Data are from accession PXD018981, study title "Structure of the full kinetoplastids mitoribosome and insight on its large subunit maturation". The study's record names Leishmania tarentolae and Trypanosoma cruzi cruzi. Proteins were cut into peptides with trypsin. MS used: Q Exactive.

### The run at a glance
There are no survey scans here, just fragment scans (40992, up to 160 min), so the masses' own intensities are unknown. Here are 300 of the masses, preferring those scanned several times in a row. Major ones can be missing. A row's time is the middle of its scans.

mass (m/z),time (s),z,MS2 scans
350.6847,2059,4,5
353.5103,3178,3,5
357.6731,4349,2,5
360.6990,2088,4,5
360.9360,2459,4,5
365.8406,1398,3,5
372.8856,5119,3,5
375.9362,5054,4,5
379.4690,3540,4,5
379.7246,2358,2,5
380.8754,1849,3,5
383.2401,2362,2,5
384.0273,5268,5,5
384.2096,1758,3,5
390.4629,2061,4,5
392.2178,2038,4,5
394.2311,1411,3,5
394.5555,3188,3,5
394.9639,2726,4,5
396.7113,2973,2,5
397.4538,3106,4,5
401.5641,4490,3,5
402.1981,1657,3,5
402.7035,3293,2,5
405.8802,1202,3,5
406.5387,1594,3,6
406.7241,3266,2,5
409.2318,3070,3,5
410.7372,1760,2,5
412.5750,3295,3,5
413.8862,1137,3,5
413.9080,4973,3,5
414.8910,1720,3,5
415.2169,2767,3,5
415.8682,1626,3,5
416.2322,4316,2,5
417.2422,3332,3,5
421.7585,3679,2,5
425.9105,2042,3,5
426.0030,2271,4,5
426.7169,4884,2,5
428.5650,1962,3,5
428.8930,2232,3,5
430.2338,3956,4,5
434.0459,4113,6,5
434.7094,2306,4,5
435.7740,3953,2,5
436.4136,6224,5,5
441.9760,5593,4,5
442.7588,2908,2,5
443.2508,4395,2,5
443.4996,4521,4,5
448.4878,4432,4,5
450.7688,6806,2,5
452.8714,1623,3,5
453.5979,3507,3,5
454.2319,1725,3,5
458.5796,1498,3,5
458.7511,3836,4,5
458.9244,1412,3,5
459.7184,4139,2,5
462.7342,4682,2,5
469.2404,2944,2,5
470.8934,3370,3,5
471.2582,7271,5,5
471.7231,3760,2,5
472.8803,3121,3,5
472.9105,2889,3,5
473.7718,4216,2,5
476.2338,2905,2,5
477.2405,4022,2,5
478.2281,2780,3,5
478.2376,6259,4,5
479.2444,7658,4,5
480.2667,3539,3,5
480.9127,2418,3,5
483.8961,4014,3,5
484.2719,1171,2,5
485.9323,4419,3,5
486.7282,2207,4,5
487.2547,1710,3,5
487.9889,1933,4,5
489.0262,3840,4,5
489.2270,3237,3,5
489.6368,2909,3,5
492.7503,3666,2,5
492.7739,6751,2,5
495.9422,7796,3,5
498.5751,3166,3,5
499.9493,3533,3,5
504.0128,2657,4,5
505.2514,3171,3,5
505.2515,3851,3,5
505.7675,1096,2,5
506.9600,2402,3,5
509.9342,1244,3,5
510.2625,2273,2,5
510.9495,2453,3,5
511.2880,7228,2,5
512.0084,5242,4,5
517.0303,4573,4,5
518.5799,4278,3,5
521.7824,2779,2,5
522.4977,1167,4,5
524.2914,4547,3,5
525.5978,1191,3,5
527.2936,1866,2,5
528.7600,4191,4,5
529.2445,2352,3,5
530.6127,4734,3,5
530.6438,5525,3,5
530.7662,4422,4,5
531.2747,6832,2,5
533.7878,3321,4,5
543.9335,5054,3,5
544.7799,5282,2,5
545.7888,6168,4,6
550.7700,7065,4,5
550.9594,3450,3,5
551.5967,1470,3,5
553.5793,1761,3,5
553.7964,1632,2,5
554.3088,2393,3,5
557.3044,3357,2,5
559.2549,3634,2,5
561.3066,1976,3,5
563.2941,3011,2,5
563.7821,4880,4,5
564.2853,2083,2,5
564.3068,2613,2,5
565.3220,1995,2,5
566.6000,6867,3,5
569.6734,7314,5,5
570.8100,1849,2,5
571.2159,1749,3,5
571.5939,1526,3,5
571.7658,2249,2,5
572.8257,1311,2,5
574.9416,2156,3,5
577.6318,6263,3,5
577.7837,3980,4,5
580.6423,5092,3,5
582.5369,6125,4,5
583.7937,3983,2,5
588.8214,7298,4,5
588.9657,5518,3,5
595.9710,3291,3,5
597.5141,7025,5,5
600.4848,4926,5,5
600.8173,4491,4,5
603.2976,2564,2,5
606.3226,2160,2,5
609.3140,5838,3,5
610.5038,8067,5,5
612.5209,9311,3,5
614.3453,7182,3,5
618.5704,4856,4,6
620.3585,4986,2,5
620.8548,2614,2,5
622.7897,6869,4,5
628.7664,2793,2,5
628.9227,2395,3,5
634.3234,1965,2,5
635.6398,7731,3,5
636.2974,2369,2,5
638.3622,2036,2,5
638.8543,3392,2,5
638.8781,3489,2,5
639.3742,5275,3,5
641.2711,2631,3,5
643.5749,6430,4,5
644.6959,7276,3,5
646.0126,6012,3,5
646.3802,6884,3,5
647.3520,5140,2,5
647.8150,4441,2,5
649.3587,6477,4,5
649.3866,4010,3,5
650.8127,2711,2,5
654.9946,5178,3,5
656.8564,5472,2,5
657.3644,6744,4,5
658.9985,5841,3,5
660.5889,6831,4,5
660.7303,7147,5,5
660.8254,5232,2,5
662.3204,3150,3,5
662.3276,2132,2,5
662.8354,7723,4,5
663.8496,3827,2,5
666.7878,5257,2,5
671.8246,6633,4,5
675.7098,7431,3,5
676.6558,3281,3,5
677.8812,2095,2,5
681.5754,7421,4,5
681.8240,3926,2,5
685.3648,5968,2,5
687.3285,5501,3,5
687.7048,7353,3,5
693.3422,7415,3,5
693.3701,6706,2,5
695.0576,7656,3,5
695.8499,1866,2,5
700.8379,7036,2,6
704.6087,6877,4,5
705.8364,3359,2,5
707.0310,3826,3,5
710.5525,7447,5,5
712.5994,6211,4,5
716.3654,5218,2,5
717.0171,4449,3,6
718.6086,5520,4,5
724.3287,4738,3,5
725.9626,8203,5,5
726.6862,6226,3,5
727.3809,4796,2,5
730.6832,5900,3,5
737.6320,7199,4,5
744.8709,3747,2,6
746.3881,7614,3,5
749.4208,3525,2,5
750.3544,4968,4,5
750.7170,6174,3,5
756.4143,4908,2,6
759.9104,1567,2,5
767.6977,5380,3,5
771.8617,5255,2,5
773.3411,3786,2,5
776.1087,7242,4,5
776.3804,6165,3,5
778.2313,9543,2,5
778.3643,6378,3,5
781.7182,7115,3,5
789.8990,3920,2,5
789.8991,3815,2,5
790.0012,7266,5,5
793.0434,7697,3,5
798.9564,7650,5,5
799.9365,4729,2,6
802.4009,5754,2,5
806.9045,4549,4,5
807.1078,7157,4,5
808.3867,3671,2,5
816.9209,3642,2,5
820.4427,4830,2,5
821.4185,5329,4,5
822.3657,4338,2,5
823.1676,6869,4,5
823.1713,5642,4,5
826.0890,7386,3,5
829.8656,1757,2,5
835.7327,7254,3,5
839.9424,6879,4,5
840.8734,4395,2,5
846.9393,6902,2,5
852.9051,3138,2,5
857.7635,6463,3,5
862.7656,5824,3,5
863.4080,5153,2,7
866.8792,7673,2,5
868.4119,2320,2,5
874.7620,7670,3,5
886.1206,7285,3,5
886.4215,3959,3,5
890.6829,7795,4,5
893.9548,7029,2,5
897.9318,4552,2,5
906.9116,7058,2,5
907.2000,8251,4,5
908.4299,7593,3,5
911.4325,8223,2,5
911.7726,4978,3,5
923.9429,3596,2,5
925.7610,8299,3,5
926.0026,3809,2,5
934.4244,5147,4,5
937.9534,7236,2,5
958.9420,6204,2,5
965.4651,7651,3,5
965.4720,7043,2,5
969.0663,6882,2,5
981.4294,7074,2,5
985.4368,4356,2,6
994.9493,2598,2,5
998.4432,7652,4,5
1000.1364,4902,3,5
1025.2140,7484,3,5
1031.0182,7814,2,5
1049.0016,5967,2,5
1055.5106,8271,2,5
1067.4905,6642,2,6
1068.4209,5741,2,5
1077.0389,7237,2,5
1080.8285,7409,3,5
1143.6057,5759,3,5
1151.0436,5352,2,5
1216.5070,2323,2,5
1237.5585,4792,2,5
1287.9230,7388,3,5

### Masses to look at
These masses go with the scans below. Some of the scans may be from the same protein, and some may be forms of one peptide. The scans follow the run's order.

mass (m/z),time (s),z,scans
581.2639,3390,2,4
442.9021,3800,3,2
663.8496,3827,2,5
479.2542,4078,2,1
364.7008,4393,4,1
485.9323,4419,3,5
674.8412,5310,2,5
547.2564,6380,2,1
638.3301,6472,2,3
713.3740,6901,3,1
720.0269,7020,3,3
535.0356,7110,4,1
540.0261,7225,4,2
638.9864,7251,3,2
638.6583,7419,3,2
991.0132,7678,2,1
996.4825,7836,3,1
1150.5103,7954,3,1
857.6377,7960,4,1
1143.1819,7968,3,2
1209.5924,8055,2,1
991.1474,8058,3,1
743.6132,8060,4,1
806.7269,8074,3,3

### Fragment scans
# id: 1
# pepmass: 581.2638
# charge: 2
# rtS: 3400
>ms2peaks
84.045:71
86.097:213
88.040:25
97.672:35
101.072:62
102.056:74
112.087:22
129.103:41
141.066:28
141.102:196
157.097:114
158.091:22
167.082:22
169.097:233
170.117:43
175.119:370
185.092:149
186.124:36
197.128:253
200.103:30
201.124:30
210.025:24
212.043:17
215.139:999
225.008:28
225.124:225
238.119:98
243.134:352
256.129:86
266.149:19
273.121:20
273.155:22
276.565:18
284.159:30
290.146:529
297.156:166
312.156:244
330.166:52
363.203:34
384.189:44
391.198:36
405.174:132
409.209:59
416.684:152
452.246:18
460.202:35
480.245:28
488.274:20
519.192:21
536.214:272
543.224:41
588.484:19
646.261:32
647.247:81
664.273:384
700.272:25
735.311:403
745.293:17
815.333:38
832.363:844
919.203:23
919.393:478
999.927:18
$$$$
Best candidate: ELSPAQMDDR (99%)
Peak assignments:
  175.12 y(1)+
  290.15 y(2)+
  405.17 y(3)+
  536.21 y(4)+
  664.27 y(5)+
  735.31 y(6)+
  832.36 y(7)+
  416.68 y(7)++
  919.39 y(8)+
  460.20 y(8)++
  243.13 b(2)+
  330.17 b(3)+
  158.09 y(1)-NH3+
  273.12 y(2)-NH3+
  519.19 y(4)-NH3+
  646.26 y(5)-H2O+
  647.25 y(5)-NH3+
  815.33 y(7)-NH3+
  225.12 b(2)-H2O+
  312.16 b(3)-H2O+
  409.21 b(4)-H2O+
  480.25 b(5)-H2O+
  102.06 a(1)+
  215.14 a(2)+
  141.10 internal-PA-CO
  157.10 internal-SP-CO
  167.08 internal-SP-H2O
  169.10 internal-PA
  185.09 internal-SP
  200.10 internal-AQ
  201.12 internal-LS
  238.12 internal-SPA-H2O
  256.13 internal-SPA
  297.16 internal-PAQ
  384.19 internal-SPAQ
  543.22 internal-PAQMD
  84.05 imm(E-H2O)
  86.10 imm(L/I)
  88.04 imm(D)
  101.07 imm(Q)
  112.09 imm(R-NH3)

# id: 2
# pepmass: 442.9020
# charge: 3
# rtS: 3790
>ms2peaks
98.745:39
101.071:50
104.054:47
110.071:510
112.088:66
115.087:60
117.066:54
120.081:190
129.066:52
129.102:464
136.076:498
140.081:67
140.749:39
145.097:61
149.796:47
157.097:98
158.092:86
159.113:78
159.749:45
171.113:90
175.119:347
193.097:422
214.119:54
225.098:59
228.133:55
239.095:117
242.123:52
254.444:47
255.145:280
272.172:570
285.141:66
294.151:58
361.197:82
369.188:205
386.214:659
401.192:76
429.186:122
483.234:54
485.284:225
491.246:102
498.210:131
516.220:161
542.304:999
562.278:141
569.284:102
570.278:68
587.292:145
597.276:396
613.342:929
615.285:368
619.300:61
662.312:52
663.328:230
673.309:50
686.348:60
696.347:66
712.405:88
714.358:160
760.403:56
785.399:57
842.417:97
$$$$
Best candidate: GSFHSVVAGVNPR (99%)
Peak assignments:
  175.12 y(1)+
  272.17 y(2)+
  386.21 y(3)+
  485.28 y(4)+
  542.30 y(5)+
  613.34 y(6)+
  712.41 y(7)+
  429.19 b(4)+
  516.22 b(5)+
  615.29 b(6)+
  714.36 b(7)+
  785.40 b(8)+
  842.42 b(9)+
  158.09 y(1)-NH3+
  255.15 y(2)-NH3+
  369.19 y(3)-NH3+
  498.21 b(5)-H2O+
  597.28 b(6)-H2O+
  696.35 b(7)-H2O+
  117.07 a(2)+
  401.19 a(4)+
  587.29 a(6)+
  101.07 internal-AG-CO
  129.07 internal-AG
  129.10 internal-GV-CO
  157.10 internal-GV
  171.11 internal-VA
  214.12 internal-VN
  225.10 internal-HS
  228.13 internal-VAG
  110.07 imm(H)
  112.09 imm(R-NH3)
  120.08 imm(F)

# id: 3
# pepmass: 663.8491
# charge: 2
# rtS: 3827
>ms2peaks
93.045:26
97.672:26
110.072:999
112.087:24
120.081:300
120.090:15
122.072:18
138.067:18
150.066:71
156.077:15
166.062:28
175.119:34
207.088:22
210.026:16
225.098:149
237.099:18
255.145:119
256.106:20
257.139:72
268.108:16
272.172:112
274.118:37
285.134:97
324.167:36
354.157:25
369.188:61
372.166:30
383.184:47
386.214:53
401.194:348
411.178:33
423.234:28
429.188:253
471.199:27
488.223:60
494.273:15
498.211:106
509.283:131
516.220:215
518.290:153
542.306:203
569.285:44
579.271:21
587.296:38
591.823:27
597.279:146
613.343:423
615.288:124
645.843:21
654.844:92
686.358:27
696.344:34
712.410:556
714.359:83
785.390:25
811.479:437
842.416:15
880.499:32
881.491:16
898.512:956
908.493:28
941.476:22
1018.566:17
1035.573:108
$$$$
Same neutral mass as scan 2, at another charge. The peaks in common include that scan's b(8)+, b(9)+, y(1)+, y(2)+, y(3)+, y(5)+, y(6)+ and y(7)+.
Best candidate: GSFHSVVAGVNPR (99%)
Peak assignments:
  175.12 y(1)+
  272.17 y(2)+
  386.21 y(3)+
  542.31 y(5)+
  613.34 y(6)+
  712.41 y(7)+
  811.48 y(8)+
  898.51 y(9)+
  1035.57 y(10)+
  518.29 y(10)++
  591.82 y(11)++
  429.19 b(4)+
  516.22 b(5)+
  615.29 b(6)+
  714.36 b(7)+
  785.39 b(8)+
  842.42 b(9)+
  255.15 y(2)-NH3+
  369.19 y(3)-NH3+
  880.50 y(9)-H2O+
  881.49 y(9)-NH3+
  509.28 y(10)-H2O++
  274.12 b(3)-H2O+
  411.18 b(4)-H2O+
  498.21 b(5)-H2O+
  597.28 b(6)-H2O+
  696.34 b(7)-H2O+
  401.19 a(4)+
  488.22 a(5)+
  587.30 a(6)+
  686.36 a(7)+
  654.84 prec-H2O++
  207.09 internal-HS-H2O
  225.10 internal-HS
  257.14 internal-FH-CO
  285.13 internal-FH
  324.17 internal-HSV
  354.16 internal-SFH-H2O
  372.17 internal-SFH
  423.23 internal-HSVV
  110.07 imm(H)
  112.09 imm(R-NH3)
  120.08 imm(F)

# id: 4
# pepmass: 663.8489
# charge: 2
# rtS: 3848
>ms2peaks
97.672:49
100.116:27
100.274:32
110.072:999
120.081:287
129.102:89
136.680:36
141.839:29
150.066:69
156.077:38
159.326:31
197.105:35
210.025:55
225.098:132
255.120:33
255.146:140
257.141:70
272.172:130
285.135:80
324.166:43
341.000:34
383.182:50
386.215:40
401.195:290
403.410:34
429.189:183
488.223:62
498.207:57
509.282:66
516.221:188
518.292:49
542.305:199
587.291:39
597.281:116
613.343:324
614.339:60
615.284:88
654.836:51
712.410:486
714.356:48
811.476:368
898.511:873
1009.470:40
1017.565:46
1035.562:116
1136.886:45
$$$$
Same precursor as scan 3 and at about the same time. Shared peaks include scan 3's y(3)+, y(5)+, y(6)+, y(7)+, y(8)+, y(9)+, y(10)+ and y(10)++.
Best candidate: GSFHSVVAGVNPR (99%)
Peak assignments:
  272.17 y(2)+
  386.22 y(3)+
  542.31 y(5)+
  613.34 y(6)+
  712.41 y(7)+
  811.48 y(8)+
  898.51 y(9)+
  1035.56 y(10)+
  518.29 y(10)++
  429.19 b(4)+
  516.22 b(5)+
  615.28 b(6)+
  714.36 b(7)+
  255.15 y(2)-NH3+
  1017.57 y(10)-H2O+
  509.28 y(10)-H2O++
  498.21 b(5)-H2O+
  597.28 b(6)-H2O+
  401.20 a(4)+
  488.22 a(5)+
  587.29 a(6)+
  197.11 internal-HS-CO
  225.10 internal-HS
  257.14 internal-FH-CO
  285.14 internal-FH
  324.17 internal-HSV
  110.07 imm(H)
  120.08 imm(F)

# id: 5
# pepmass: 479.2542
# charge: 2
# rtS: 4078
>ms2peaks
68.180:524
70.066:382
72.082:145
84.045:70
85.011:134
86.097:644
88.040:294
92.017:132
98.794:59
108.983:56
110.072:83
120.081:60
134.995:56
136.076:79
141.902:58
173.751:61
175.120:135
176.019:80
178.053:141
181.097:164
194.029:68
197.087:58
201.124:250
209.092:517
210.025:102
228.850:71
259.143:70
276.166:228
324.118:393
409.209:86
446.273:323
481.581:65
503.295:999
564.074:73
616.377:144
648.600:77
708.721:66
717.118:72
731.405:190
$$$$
Best candidate: EPDLGGITR (99%)
Peak assignments:
  175.12 y(1)+
  276.17 y(2)+
  446.27 y(4)+
  503.30 y(5)+
  616.38 y(6)+
  731.41 y(7)+
  259.14 y(2)-NH3+
  209.09 b(2)-H2O+
  324.12 b(3)-H2O+
  70.07 imm(P)
  84.05 imm(E-H2O)
  86.10 imm(L/I)
  88.04 imm(D)

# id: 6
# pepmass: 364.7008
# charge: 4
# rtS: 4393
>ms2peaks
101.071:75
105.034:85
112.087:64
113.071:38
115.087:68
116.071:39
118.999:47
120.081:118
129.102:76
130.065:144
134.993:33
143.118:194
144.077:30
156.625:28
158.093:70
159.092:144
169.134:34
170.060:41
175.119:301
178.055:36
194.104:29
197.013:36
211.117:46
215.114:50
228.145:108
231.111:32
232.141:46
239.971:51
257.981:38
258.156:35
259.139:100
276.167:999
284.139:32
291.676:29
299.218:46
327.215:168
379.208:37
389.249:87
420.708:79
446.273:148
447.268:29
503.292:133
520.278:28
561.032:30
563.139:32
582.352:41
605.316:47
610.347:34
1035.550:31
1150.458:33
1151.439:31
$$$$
Compared with scan 5, the neutral mass is about 498.28 Da heavier. Recurring here: that scan's y(1)+, y(2)+, y(4)+ and y(5)+.
Best candidate: WRREPDLGGITR (99%)
Peak assignments:
  175.12 y(1)+
  276.17 y(2)+
  389.25 y(3)+
  446.27 y(4)+
  503.29 y(5)+
  420.71 b(6)++
  158.09 y(1)-NH3+
  258.16 y(2)-H2O+
  259.14 y(2)-NH3+
  112.09 imm(R-NH3)
  159.09 imm(W)

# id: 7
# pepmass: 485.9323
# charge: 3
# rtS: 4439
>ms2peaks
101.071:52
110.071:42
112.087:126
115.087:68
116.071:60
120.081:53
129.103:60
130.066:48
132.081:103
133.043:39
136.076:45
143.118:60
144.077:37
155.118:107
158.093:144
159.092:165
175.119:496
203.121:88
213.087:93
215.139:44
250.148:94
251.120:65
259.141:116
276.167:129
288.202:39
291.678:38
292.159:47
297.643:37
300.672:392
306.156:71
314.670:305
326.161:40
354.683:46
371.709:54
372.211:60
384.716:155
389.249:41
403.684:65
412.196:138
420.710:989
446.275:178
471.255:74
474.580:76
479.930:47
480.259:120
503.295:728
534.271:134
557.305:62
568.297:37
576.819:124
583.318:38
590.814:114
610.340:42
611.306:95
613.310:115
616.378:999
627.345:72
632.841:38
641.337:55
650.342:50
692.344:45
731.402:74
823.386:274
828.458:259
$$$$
The same neutral mass as scan 6, in a different charge state. The peaks in common include that scan's b(6)++, y(1)+, y(2)+, y(3)+, y(4)+ and y(5)+.
Best candidate: WRREPDLGGITR (99%)
Peak assignments:
  175.12 y(1)+
  276.17 y(2)+
  389.25 y(3)+
  446.28 y(4)+
  503.30 y(5)+
  616.38 y(6)+
  731.40 y(7)+
  828.46 y(8)+
  557.31 y(10)++
  250.15 b(3)++
  314.67 b(4)++
  420.71 b(6)++
  534.27 b(9)++
  590.81 b(10)++
  641.34 b(11)++
  158.09 y(1)-NH3+
  259.14 y(2)-NH3+
  326.16 b(2)-NH3+
  611.31 b(4)-NH3+
  306.16 b(4)-NH3++
  354.68 b(5)-NH3++
  823.39 b(6)-NH3+
  412.20 b(6)-NH3++
  479.93 prec-H2O+++
  480.26 prec-NH3+++
  213.09 internal-PD
  215.14 internal-IT
  112.09 imm(R-NH3)
  159.09 imm(W)

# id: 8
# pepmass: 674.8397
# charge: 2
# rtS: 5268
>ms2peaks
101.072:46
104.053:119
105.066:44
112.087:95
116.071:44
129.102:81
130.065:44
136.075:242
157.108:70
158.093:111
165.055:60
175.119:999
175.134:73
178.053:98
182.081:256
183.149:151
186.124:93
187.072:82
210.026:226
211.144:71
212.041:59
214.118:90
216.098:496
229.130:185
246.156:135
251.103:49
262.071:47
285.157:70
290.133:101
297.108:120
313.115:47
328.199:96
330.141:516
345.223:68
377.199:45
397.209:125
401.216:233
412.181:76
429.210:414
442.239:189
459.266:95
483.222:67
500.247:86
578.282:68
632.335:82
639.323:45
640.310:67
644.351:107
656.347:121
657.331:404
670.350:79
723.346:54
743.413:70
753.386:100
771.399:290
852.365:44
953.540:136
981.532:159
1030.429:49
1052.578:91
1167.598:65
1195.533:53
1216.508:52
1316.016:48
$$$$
Best candidate: VRDAVETPIADY (99%)
Peak assignments:
  182.08 y(1)+
  297.11 y(2)+
  578.28 y(5)+
  442.24 b(4)+
  670.35 b(6)+
  771.40 b(7)+
  981.53 b(9)+
  1052.58 b(10)+
  1167.60 b(11)+
  753.39 b(7)-H2O+
  377.20 b(7)-H2O++
  953.54 a(9)+
  112.09 imm(R-NH3)
  136.08 imm(Y)

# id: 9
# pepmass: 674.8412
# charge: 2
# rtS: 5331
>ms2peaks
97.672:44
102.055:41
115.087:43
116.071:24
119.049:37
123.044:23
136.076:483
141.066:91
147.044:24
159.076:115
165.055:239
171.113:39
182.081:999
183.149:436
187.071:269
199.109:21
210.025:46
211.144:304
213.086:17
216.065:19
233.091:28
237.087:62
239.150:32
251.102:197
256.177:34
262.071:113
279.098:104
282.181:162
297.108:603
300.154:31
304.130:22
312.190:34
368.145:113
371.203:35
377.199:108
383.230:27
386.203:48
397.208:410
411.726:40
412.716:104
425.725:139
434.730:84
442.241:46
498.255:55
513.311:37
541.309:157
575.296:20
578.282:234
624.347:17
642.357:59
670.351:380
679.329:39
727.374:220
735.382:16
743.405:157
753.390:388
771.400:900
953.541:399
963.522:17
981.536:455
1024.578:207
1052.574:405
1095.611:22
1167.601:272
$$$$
The same precursor as scan 8. Shared peaks include that scan's b(6)+, b(7)+, b(9)+, b(10)+, b(11)+, y(1)+, y(2)+ and y(5)+.
Best candidate: VRDAVETPIADY (99%)
Peak assignments:
  182.08 y(1)+
  297.11 y(2)+
  368.15 y(3)+
  578.28 y(5)+
  679.33 y(6)+
  256.18 b(2)+
  371.20 b(3)+
  442.24 b(4)+
  541.31 b(5)+
  670.35 b(6)+
  771.40 b(7)+
  386.20 b(7)++
  434.73 b(8)++
  981.54 b(9)+
  1052.57 b(10)+
  1167.60 b(11)+
  279.10 y(2)-H2O+
  239.15 b(2)-NH3+
  753.39 b(7)-H2O+
  377.20 b(7)-H2O++
  425.73 b(8)-H2O++
  963.52 b(9)-H2O+
  575.30 b(11)-H2O++
  513.31 a(5)+
  642.36 a(6)+
  743.41 a(7)+
  953.54 a(9)+
  1024.58 a(10)+
  159.08 internal-DA-CO
  171.11 internal-AV
  183.15 internal-PI-CO
  187.07 internal-DA
  199.11 internal-TP
  211.14 internal-PI
  282.18 internal-PIA
  300.15 internal-AVE
  312.19 internal-TPI
  383.23 internal-TPIA
  397.21 internal-PIAD
  102.06 imm(E)
  136.08 imm(Y)

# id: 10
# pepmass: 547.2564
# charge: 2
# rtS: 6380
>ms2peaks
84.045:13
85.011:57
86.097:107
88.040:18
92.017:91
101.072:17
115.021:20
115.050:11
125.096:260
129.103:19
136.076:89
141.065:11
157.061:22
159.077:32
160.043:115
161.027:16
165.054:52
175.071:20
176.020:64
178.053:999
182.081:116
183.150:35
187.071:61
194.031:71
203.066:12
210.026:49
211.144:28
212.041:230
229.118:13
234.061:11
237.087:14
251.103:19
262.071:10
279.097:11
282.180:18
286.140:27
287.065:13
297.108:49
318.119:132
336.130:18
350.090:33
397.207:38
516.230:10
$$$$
Relative to scan 8, this peptide measures about 255.17 Da lighter. The peaks in common include scan 8's y(1)+ and y(2)+. Shifted by that mass: scan 8's b(4)+ to 187.07 (b(2)+ here), b(7)+ to 516.23 (b(5)+ here).
Best candidate: DAVETPIADY (99%)
Peak assignments:
  182.08 y(1)+
  297.11 y(2)+
  187.07 b(2)+
  286.14 b(3)+
  516.23 b(5)+
  279.10 y(2)-H2O+
  88.04 a(1)+
  159.08 a(2)+
  84.05 imm(E-H2O)
  86.10 imm(L/I)
  136.08 imm(Y)

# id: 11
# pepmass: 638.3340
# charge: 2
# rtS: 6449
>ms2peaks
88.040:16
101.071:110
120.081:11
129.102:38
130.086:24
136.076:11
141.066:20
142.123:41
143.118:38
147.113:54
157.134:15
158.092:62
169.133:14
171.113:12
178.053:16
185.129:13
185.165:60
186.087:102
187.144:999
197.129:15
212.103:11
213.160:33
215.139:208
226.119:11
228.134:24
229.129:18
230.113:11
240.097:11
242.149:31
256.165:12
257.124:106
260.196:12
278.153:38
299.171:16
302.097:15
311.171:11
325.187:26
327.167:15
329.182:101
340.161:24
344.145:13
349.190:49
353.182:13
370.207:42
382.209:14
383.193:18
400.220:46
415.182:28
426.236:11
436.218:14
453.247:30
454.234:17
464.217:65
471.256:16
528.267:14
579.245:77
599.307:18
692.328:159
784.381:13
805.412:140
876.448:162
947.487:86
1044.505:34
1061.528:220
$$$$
Best candidate: TINAAILDDAMK (99%)
Peak assignments:
  147.11 y(1)+
  278.15 y(2)+
  349.19 y(3)+
  464.22 y(4)+
  579.25 y(5)+
  692.33 y(6)+
  805.41 y(7)+
  876.45 y(8)+
  947.49 y(9)+
  1061.53 y(10)+
  215.14 b(2)+
  329.18 b(3)+
  400.22 b(4)+
  471.26 b(5)+
  129.10 y(1)-H2O+
  130.09 y(1)-NH3+
  1044.51 y(10)-NH3+
  197.13 b(2)-H2O+
  311.17 b(3)-H2O+
  382.21 b(4)-H2O+
  383.19 b(4)-NH3+
  453.25 b(5)-H2O+
  454.23 b(5)-NH3+
  187.14 a(2)+
  157.13 internal-AI-CO
  158.09 internal-NA-CO
  185.13 internal-AI
  186.09 internal-NA
  228.13 internal-IN
  256.17 internal-AAI
  257.12 internal-NAA
  299.17 internal-INA
  302.10 internal-DDA
  344.15 internal-LDD
  370.21 internal-INAA
  415.18 internal-LDDA
  88.04 imm(D)

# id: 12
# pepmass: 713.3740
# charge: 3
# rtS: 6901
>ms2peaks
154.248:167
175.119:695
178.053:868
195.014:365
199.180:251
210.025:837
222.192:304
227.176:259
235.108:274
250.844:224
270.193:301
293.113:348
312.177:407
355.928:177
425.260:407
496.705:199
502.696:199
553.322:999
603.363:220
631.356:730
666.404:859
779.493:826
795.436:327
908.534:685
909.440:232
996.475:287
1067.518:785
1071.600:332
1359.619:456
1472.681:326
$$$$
Best candidate: RIPTYYN(+0.98)SAYELIQLHR (95%)
Peak assignments:
  175.12 y(1)+
  312.18 y(2)+
  425.26 y(3)+
  553.32 y(4)+
  666.40 y(5)+
  779.49 y(6)+
  908.53 y(7)+
  1071.60 y(8)+
  270.19 b(2)+
  631.36 b(5)+
  909.44 b(7)+
  996.48 b(8)+
  1067.52 b(9)+
  1359.62 b(11)+
  1472.68 b(12)+
  603.36 a(5)+
  199.18 internal-LI-CO
  227.18 internal-LI
  235.11 internal-AY
  293.11 internal-YE

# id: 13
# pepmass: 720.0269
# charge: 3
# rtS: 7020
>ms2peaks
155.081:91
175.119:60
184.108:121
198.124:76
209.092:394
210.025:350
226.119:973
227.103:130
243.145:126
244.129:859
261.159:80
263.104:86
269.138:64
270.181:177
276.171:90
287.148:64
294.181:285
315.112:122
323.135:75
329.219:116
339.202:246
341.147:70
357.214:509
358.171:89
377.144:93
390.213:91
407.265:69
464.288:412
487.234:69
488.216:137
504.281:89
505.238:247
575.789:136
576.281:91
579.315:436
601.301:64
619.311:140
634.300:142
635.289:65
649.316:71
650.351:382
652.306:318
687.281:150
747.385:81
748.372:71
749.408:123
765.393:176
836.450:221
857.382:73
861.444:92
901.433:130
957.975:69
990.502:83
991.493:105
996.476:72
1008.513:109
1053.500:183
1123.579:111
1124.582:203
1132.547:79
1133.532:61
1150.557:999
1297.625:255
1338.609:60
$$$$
Best candidate: DKIFDNKFPGC(+57.02)SVAN(+0.98)GLFK (99%)
Peak assignments:
  294.18 y(2)+
  407.27 y(3)+
  464.29 y(4)+
  579.32 y(5)+
  650.35 y(6)+
  836.45 y(8)+
  996.48 y(9)+
  1053.50 y(10)+
  1150.56 y(11)+
  1297.63 y(12)+
  649.32 y(12)++
  901.43 y(16)++
  957.98 y(17)++
  244.13 b(2)+
  357.21 b(3)+
  504.28 b(4)+
  619.31 b(5)+
  861.44 b(7)+
  1008.51 b(8)+
  276.17 y(2)-H2O+
  1132.55 y(11)-H2O+
  1133.53 y(11)-NH3+
  226.12 b(2)-H2O+
  227.10 b(2)-NH3+
  339.20 b(3)-H2O+
  601.30 b(5)-H2O+
  358.17 b(6)-H2O++
  990.50 b(8)-H2O+
  991.49 b(8)-NH3+
  329.22 a(3)+
  155.08 internal-PG
  243.15 internal-NK
  261.16 internal-IF
  263.10 internal-FD
  315.11 internal-PGC(+57.02)
  377.14 internal-FDN
  390.21 internal-NKF
  505.24 internal-FDNK

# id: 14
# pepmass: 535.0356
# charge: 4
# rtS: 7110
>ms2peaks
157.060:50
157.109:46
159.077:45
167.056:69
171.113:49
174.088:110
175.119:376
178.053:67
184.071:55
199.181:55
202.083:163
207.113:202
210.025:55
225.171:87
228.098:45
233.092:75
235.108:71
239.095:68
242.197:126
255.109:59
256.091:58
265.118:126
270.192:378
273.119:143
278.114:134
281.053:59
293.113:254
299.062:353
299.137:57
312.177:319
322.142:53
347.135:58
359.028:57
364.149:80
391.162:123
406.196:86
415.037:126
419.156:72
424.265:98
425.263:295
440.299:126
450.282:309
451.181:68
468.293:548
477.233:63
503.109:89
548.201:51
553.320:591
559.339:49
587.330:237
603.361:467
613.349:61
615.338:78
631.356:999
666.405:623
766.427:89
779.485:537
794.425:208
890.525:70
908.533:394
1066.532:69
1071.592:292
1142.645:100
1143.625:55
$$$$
Compared with scan 12, this peptide measures about 0.99 Da lighter. Recurring here: scan 12's y(1)+, y(2)+, y(3)+, y(4)+, y(5)+, y(6)+, y(7)+ and y(8)+. Shifted by that mass: scan 12's b(9)+ to 1066.53.
Best candidate: RIPTYYNSAYELIQLHR (99%)
Peak assignments:
  175.12 y(1)+
  312.18 y(2)+
  425.26 y(3)+
  553.32 y(4)+
  666.41 y(5)+
  779.49 y(6)+
  908.53 y(7)+
  1071.59 y(8)+
  615.34 y(10)++
  270.19 b(2)+
  468.29 b(4)+
  631.36 b(5)+
  794.43 b(6)+
  1066.53 b(9)+
  157.11 y(1)-H2O+
  890.53 y(7)-H2O+
  450.28 b(4)-H2O+
  613.35 b(5)-H2O+
  242.20 a(2)+
  440.30 a(4)+
  603.36 a(5)+
  766.43 a(6)+
  159.08 internal-SA
  174.09 internal-NS-CO
  184.07 internal-NS-H2O
  202.08 internal-NS
  207.11 internal-AY-CO
  235.11 internal-AY
  255.11 internal-NSA-H2O
  265.12 internal-TY
  273.12 internal-NSA
  278.11 internal-YN
  293.11 internal-YE
  322.14 internal-SAY
  364.15 internal-AYE
  406.20 internal-YEL
  451.18 internal-SAYE
  477.23 internal-AYEL

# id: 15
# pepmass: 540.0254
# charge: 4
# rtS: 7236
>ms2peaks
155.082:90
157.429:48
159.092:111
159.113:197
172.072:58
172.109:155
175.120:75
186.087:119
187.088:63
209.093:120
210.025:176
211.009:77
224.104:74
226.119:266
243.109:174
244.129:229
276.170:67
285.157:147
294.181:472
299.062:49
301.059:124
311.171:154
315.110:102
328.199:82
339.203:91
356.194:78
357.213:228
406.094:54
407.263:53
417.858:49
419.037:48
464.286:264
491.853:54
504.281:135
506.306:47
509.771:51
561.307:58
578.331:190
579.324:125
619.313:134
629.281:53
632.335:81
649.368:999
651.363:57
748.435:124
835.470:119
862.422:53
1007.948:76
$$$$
Relative to scan 13, the neutral mass is about 0.99 Da lighter. Shared peaks include scan 13's b(2)+, b(3)+, b(4)+, b(5)+, y(2)+, y(3)+ and y(4)+. Shifted by that mass: scan 13's y(5)+ to 578.33, y(6)+ to 649.37, y(8)+ to 835.47.
Best candidate: DKIFDNKFPGC(+57.02)SVANGLFK (99%)
Peak assignments:
  294.18 y(2)+
  407.26 y(3)+
  464.29 y(4)+
  578.33 y(5)+
  649.37 y(6)+
  748.44 y(7)+
  835.47 y(8)+
  244.13 b(2)+
  357.21 b(3)+
  504.28 b(4)+
  619.31 b(5)+
  276.17 y(2)-H2O+
  561.31 y(5)-NH3+
  632.34 y(6)-NH3+
  226.12 b(2)-H2O+
  339.20 b(3)-H2O+
  155.08 internal-PG
  172.07 internal-NG
  186.09 internal-AN
  243.11 internal-ANG
  285.16 internal-VAN
  315.11 internal-PGC(+57.02)
  356.19 internal-ANGL

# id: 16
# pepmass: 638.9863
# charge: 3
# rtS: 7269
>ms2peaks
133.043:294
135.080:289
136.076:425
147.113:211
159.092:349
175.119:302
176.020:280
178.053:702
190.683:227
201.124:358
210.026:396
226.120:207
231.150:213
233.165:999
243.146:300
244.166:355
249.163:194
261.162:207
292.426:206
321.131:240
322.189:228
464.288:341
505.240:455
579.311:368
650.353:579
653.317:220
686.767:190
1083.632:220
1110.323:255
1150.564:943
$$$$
Against scan 13, the neutral mass is about 243.12 Da lighter. The peaks in common include scan 13's y(4)+, y(5)+, y(6)+ and y(11)+. Moved by the same mass: scan 13's b(4)+ to 261.16 (b(2)+ here).
Best candidate: IFDNKFPGC(+57.02)SVAN(+0.98)GLFK (90%)
Peak assignments:
  147.11 y(1)+
  464.29 y(4)+
  579.31 y(5)+
  650.35 y(6)+
  1150.56 y(11)+
  261.16 b(2)+
  243.15 b(2)-H2O+
  233.17 a(2)+
  505.24 internal-FDNK
  133.04 imm(C(cam))

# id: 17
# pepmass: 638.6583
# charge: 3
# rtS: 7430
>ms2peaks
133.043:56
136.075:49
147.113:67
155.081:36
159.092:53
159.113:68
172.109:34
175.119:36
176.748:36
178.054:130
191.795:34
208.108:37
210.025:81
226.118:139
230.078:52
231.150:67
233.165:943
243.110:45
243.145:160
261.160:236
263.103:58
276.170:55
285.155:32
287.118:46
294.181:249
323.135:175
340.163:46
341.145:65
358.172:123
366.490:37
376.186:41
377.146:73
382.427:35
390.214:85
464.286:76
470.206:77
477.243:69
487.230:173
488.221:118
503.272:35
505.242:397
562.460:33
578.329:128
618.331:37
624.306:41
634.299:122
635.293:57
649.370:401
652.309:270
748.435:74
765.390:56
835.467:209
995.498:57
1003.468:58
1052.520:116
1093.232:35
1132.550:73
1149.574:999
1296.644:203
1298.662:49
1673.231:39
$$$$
Relative to scan 16, the neutral mass is about 0.98 Da lighter. The peaks in common include scan 16's b(2)+, y(1)+ and y(4)+. Moved by the same mass: scan 16's y(5)+ to 578.33, y(6)+ to 649.37, y(11)+ to 1149.57.
Best candidate: IFDNKFPGC(+57.02)SVANGLFK (99%)
Peak assignments:
  147.11 y(1)+
  294.18 y(2)+
  464.29 y(4)+
  578.33 y(5)+
  649.37 y(6)+
  748.44 y(7)+
  835.47 y(8)+
  995.50 y(9)+
  1052.52 y(10)+
  1149.57 y(11)+
  1296.64 y(12)+
  261.16 b(2)+
  376.19 b(3)+
  618.33 b(5)+
  765.39 b(6)+
  276.17 y(2)-H2O+
  1132.55 y(11)-NH3+
  358.17 b(3)-H2O+
  233.17 a(2)+
  155.08 internal-PG
  230.08 internal-DN
  243.11 internal-ANG
  243.15 internal-NK
  263.10 internal-FD
  285.16 internal-VAN
  377.15 internal-FDN
  390.21 internal-NKF
  505.24 internal-FDNK
  133.04 imm(C(cam))

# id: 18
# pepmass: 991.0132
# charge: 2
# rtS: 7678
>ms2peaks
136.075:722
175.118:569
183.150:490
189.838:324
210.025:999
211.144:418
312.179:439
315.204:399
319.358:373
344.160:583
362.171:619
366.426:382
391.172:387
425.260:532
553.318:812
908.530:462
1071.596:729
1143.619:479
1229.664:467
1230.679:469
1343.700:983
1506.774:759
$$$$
Relative to scan 14, the neutral mass is about 156.10 Da lighter. Shared peaks include that scan's y(1)+, y(2)+, y(3)+, y(4)+, y(7)+ and y(8)+.
Best candidate: IPTYYNSAYELIQLHR (99%)
Peak assignments:
  175.12 y(1)+
  312.18 y(2)+
  425.26 y(3)+
  553.32 y(4)+
  908.53 y(7)+
  1071.60 y(8)+
  1229.66 y(10)+
  1343.70 y(11)+
  1506.77 y(12)+
  211.14 b(2)+
  183.15 a(2)+
  344.16 internal-PTY-H2O
  362.17 internal-PTY
  136.08 imm(Y)

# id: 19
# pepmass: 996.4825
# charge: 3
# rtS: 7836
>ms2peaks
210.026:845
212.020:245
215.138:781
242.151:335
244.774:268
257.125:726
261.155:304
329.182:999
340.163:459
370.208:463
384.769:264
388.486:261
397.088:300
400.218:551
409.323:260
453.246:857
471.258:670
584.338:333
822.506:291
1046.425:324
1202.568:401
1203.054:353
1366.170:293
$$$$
Best candidate: TINAAILDDAM(+15.99)KELSPAQMDDRFSYR (35%); else TINAAILDDAMKELSPAQM(+15.99)DDRFSYR (25%)
The doubt is over which residue is modified.
Peak assignments, taking the likeliest candidate:
  1202.57 y(20)++
  215.14 b(2)+
  329.18 b(3)+
  400.22 b(4)+
  471.26 b(5)+
  584.34 b(6)+
  453.25 b(5)-H2O+
  257.13 internal-NAA
  370.21 internal-INAA

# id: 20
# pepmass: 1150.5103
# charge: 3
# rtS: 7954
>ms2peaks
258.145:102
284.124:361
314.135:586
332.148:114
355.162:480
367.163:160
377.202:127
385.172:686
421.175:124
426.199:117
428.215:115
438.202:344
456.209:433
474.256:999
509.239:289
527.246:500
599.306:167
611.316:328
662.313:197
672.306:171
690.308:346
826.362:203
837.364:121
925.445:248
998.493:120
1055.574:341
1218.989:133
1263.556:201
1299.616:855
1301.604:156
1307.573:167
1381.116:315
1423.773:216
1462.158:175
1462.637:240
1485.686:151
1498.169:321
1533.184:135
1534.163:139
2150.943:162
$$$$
Best candidate: TPDAAAYFSPEQYTATNNWPNYWQHPTEK with a sodium ion in place of a proton (+21.982 Da); the site is not settled (40%)
Peak assignments:
  377.20 y(3)+
  474.26 y(4)+
  611.32 y(5)+
  925.45 y(7)+
  1299.62 y(10)+
  1485.69 y(11)+
  1263.56 y(20)++
  1462.16 y(23)++
  1533.18 y(25)++
  314.14 b(3)+
  385.17 b(4)+
  456.21 b(5)+
  527.25 b(6)+
  690.31 b(7)+
  837.36 b(8)+
  258.15 y(2)-H2O+
  367.16 b(4)-H2O+
  438.20 b(5)-H2O+
  509.24 b(6)-H2O+
  672.31 b(7)-H2O+
  428.22 a(5)+
  662.31 a(7)+
  284.12 internal-PDA
  355.16 internal-PDAA
  426.20 internal-PDAAA
  826.36 internal-PNYWQH

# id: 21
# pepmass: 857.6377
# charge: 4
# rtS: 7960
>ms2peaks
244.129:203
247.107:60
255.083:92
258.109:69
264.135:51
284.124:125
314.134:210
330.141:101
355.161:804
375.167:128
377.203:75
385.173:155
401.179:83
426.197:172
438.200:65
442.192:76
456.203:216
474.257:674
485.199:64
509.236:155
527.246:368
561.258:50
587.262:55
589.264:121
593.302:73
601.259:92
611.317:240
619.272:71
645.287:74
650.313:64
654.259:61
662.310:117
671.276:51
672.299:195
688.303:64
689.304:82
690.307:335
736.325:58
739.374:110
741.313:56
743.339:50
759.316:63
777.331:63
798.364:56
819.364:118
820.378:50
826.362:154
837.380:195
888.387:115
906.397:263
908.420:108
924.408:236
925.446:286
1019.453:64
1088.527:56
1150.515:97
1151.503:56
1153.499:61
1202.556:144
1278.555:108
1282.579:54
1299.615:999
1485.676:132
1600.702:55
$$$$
Best candidate: TPDAAAYFSPEQYTATNNWPNYWQHPTEK (99%)
Peak assignments:
  377.20 y(3)+
  474.26 y(4)+
  611.32 y(5)+
  739.37 y(6)+
  925.45 y(7)+
  1088.53 y(8)+
  1202.56 y(9)+
  1299.62 y(10)+
  650.31 y(10)++
  1485.68 y(11)+
  743.34 y(11)++
  314.13 b(3)+
  385.17 b(4)+
  456.20 b(5)+
  527.25 b(6)+
  690.31 b(7)+
  837.38 b(8)+
  924.41 b(9)+
  1150.52 b(11)+
  1278.56 b(12)+
  593.30 y(5)-H2O+
  908.42 y(7)-NH3+
  1282.58 y(10)-NH3+
  438.20 b(5)-H2O+
  509.24 b(6)-H2O+
  672.30 b(7)-H2O+
  819.36 b(8)-H2O+
  906.40 b(9)-H2O+
  662.31 a(7)+
  258.11 internal-EQ
  284.12 internal-PDA
  330.14 internal-TNN
  355.16 internal-PEQ
  375.17 internal-PNY
  401.18 internal-ATNN
  426.20 internal-PDAAA
  442.19 internal-SPEQ
  589.26 internal-PDAAAY
  619.27 internal-PEQYT
  689.30 internal-PNYWQ
  826.36 internal-PNYWQH

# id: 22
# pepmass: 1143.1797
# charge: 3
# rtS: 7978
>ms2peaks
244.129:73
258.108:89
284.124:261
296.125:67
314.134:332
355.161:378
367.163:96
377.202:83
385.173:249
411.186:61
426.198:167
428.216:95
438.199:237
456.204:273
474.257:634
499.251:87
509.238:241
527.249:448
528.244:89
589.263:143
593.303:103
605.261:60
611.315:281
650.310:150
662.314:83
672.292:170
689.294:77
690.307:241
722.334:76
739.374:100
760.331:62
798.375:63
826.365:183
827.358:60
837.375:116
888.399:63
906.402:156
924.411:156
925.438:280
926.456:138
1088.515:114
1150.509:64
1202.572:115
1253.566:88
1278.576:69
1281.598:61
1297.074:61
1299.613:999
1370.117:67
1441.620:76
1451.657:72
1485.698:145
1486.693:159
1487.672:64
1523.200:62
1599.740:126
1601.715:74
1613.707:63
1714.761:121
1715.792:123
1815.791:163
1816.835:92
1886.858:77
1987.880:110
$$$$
Same neutral mass as scan 21, at another charge and at about the same time. Recurring here: scan 21's y(5)+, y(6)+, y(7)+, y(8)+, y(9)+, y(10)+, y(10)++ and y(11)+.
Best candidate: TPDAAAYFSPEQYTATNNWPNYWQHPTEK (99%)
Peak assignments:
  377.20 y(3)+
  474.26 y(4)+
  611.32 y(5)+
  739.37 y(6)+
  925.44 y(7)+
  1088.52 y(8)+
  1202.57 y(9)+
  1299.61 y(10)+
  650.31 y(10)++
  1485.70 y(11)+
  1599.74 y(12)+
  1486.69 y(24)++
  314.13 b(3)+
  385.17 b(4)+
  456.20 b(5)+
  527.25 b(6)+
  690.31 b(7)+
  837.38 b(8)+
  924.41 b(9)+
  1150.51 b(11)+
  1278.58 b(12)+
  1441.62 b(13)+
  1613.71 b(15)+
  1714.76 b(16)+
  593.30 y(5)-H2O+
  722.33 y(6)-NH3+
  1281.60 y(10)-H2O+
  296.13 b(3)-H2O+
  367.16 b(4)-H2O+
  438.20 b(5)-H2O+
  509.24 b(6)-H2O+
  672.29 b(7)-H2O+
  906.40 b(9)-H2O+
  428.22 a(5)+
  499.25 a(6)+
  662.31 a(7)+
  258.11 internal-EQ
  284.12 internal-PDA
  355.16 internal-PEQ
  426.20 internal-PDAAA
  589.26 internal-PDAAAY
  826.37 internal-PNYWQH

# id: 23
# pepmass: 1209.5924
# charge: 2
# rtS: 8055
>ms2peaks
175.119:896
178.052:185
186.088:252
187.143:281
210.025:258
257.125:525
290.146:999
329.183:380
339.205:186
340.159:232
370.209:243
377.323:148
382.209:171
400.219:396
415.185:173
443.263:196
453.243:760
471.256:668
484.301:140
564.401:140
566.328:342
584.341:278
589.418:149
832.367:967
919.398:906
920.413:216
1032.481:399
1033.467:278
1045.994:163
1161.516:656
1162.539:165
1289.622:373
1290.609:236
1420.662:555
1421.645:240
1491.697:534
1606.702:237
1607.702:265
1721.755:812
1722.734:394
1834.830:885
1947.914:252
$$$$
Against scan 11, this peptide measures about 1142.52 Da heavier. The peaks in common include that scan's b(3)+, b(4)+ and b(5)+. Shifted by that mass: scan 11's y(1)+ to 1289.62 (y(11)+ here), y(2)+ to 1420.66 (y(12)+ here), y(3)+ to 1491.70 (y(13)+ here), y(4)+ to 1606.70 (y(14)+ here), y(5)+ to 1721.76 (y(15)+ here).
Best candidate: TINAAILDDAMKELSPAQMDDR (90%)
Peak assignments:
  175.12 y(1)+
  290.15 y(2)+
  832.37 y(7)+
  919.40 y(8)+
  1032.48 y(9)+
  1161.52 y(10)+
  1289.62 y(11)+
  1420.66 y(12)+
  1491.70 y(13)+
  1606.70 y(14)+
  1721.76 y(15)+
  1834.83 y(16)+
  1947.91 y(17)+
  329.18 b(3)+
  400.22 b(4)+
  471.26 b(5)+
  584.34 b(6)+
  382.21 b(4)-H2O+
  453.24 b(5)-H2O+
  566.33 b(6)-H2O+
  187.14 a(2)+
  443.26 a(5)+
  186.09 internal-NA
  257.13 internal-NAA
  370.21 internal-INAA
  415.19 internal-LDDA
  1607.70 y(14)+ isotope

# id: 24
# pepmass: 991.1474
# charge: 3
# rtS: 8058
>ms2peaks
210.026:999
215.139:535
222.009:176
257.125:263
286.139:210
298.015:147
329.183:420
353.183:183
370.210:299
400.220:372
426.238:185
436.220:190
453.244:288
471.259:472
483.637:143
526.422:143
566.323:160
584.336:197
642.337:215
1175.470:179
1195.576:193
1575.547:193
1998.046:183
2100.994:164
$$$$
Against scan 23, this peptide measures about 553.25 Da heavier. Recurring here: that scan's b(3)+, b(4)+, b(5)+ and b(6)+.
Best candidate: TINAAILDDAMKELSPAQMDDRFSYR (60%)
Peak assignments:
  215.14 b(2)+
  329.18 b(3)+
  400.22 b(4)+
  471.26 b(5)+
  584.34 b(6)+
  453.24 b(5)-H2O+
  566.32 b(6)-H2O+
  257.13 internal-NAA
  370.21 internal-INAA

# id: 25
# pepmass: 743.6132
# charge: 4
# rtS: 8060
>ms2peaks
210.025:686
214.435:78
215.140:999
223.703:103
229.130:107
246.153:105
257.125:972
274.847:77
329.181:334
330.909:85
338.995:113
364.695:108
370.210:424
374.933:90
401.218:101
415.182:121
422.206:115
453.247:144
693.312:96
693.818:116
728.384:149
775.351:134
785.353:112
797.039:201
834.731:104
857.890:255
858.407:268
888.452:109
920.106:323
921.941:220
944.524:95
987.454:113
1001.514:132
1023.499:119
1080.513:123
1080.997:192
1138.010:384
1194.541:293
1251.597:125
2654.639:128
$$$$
Best candidate: TINAAILDDAMKELSPAQMDDRFSYR (90%)
Peak assignments:
  728.38 y(5)+
  364.70 y(5)++
  422.21 y(6)++
  693.31 y(11)++
  857.89 y(14)++
  921.94 y(15)++
  987.45 y(16)++
  1080.51 y(18)++
  1138.01 y(19)++
  1194.54 y(20)++
  215.14 b(2)+
  329.18 b(3)+
  453.25 b(5)-H2O+
  257.13 internal-NAA
  370.21 internal-INAA
  415.18 internal-LDDA
  693.82 y(11)++ isotope

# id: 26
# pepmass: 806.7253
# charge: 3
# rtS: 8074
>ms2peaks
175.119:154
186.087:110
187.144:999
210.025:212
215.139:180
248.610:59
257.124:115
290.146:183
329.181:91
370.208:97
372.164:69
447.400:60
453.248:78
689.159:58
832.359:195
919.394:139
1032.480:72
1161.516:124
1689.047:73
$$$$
Same neutral mass as scan 23, in a different charge state and at about the same time. The peaks in common include scan 23's b(3)+, y(1)+, y(2)+, y(7)+, y(8)+, y(9)+ and y(10)+.
Best candidate: TINAAILDDAMKELSPAQMDDR (90%)
Peak assignments:
  175.12 y(1)+
  290.15 y(2)+
  832.36 y(7)+
  919.39 y(8)+
  1032.48 y(9)+
  1161.52 y(10)+
  215.14 b(2)+
  329.18 b(3)+
  453.25 b(5)-H2O+
  187.14 a(2)+
  186.09 internal-NA
  257.12 internal-NAA
  370.21 internal-INAA

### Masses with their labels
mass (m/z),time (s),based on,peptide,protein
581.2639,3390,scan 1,ELSPAQMDDR,Uncharacterized protein (A0A640KIW7)
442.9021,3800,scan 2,GSFHSVVAGVNPR,Uncharacterized protein (A0A640KIW7)
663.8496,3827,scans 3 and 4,GSFHSVVAGVNPR,Uncharacterized protein (A0A640KIW7)
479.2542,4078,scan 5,EPDLGGITR,Uncharacterized protein (A0A640KIW7)
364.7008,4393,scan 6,WRREPDLGGITR,Uncharacterized protein (A0A640KIW7)
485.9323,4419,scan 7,WRREPDLGGITR,Uncharacterized protein (A0A640KIW7)
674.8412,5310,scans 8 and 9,VRDAVETPIADY,Uncharacterized protein (A0A640KIW7)
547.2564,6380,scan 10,DAVETPIADY,Uncharacterized protein (A0A640KIW7)
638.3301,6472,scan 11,TINAAILDDAMK,Uncharacterized protein (A0A640KIW7)
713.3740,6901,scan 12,RIPTYYN(+0.98)SAYELIQLHR,Uncharacterized protein (A0A640KIW7)
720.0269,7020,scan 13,DKIFDNKFPGC(+57.02)SVAN(+0.98)GLFK,Uncharacterized protein (A0A640KIW7)
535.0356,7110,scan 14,RIPTYYNSAYELIQLHR,Uncharacterized protein (A0A640KIW7)
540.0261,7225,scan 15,DKIFDNKFPGC(+57.02)SVANGLFK,Uncharacterized protein (A0A640KIW7)
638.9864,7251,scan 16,IFDNKFPGC(+57.02)SVAN(+0.98)GLFK,Uncharacterized protein (A0A640KIW7)
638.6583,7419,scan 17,IFDNKFPGC(+57.02)SVANGLFK,Uncharacterized protein (A0A640KIW7)
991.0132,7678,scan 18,IPTYYNSAYELIQLHR,Uncharacterized protein (A0A640KIW7)
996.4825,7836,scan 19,TINAAILDDAM(+15.99)KELSPAQMDDRFSYR (only a guess),"Uncharacterized protein (A0A640KIW7), if the peptide is right"
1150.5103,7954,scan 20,TPDAAAYFSPEQYTATNNWPNYWQHPTEK with a sodium ion in place of a proton (+21.982 Da) (unlocalised) (only a guess),"Uncharacterized protein (A0A640KIW7), if the peptide is right"
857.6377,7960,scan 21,TPDAAAYFSPEQYTATNNWPNYWQHPTEK,Uncharacterized protein (A0A640KIW7)
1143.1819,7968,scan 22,TPDAAAYFSPEQYTATNNWPNYWQHPTEK,Uncharacterized protein (A0A640KIW7)
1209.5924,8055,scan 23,TINAAILDDAMKELSPAQMDDR,Uncharacterized protein (A0A640KIW7)
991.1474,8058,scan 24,TINAAILDDAMKELSPAQMDDRFSYR (uncertain),"Uncharacterized protein (A0A640KIW7), if the peptide is right"
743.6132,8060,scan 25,TINAAILDDAMKELSPAQMDDRFSYR,Uncharacterized protein (A0A640KIW7)
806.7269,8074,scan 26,TINAAILDDAMKELSPAQMDDR,Uncharacterized protein (A0A640KIW7)

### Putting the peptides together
- Scans 1, 2, 3, 4, 5, 6, 7, 8, 9, 10, 11, 12, 13, 14, 15, 16, 17, 18, 21, 22, 23, 25 and 26: 14 peptides of Uncharacterized protein (LtaPh_2702300, A0A640KIW7). These scans cover residues 9-38, 51-69, 102-156 and 164-187 of its 187 residues. Scans 19, 20 and 24 may belong here too.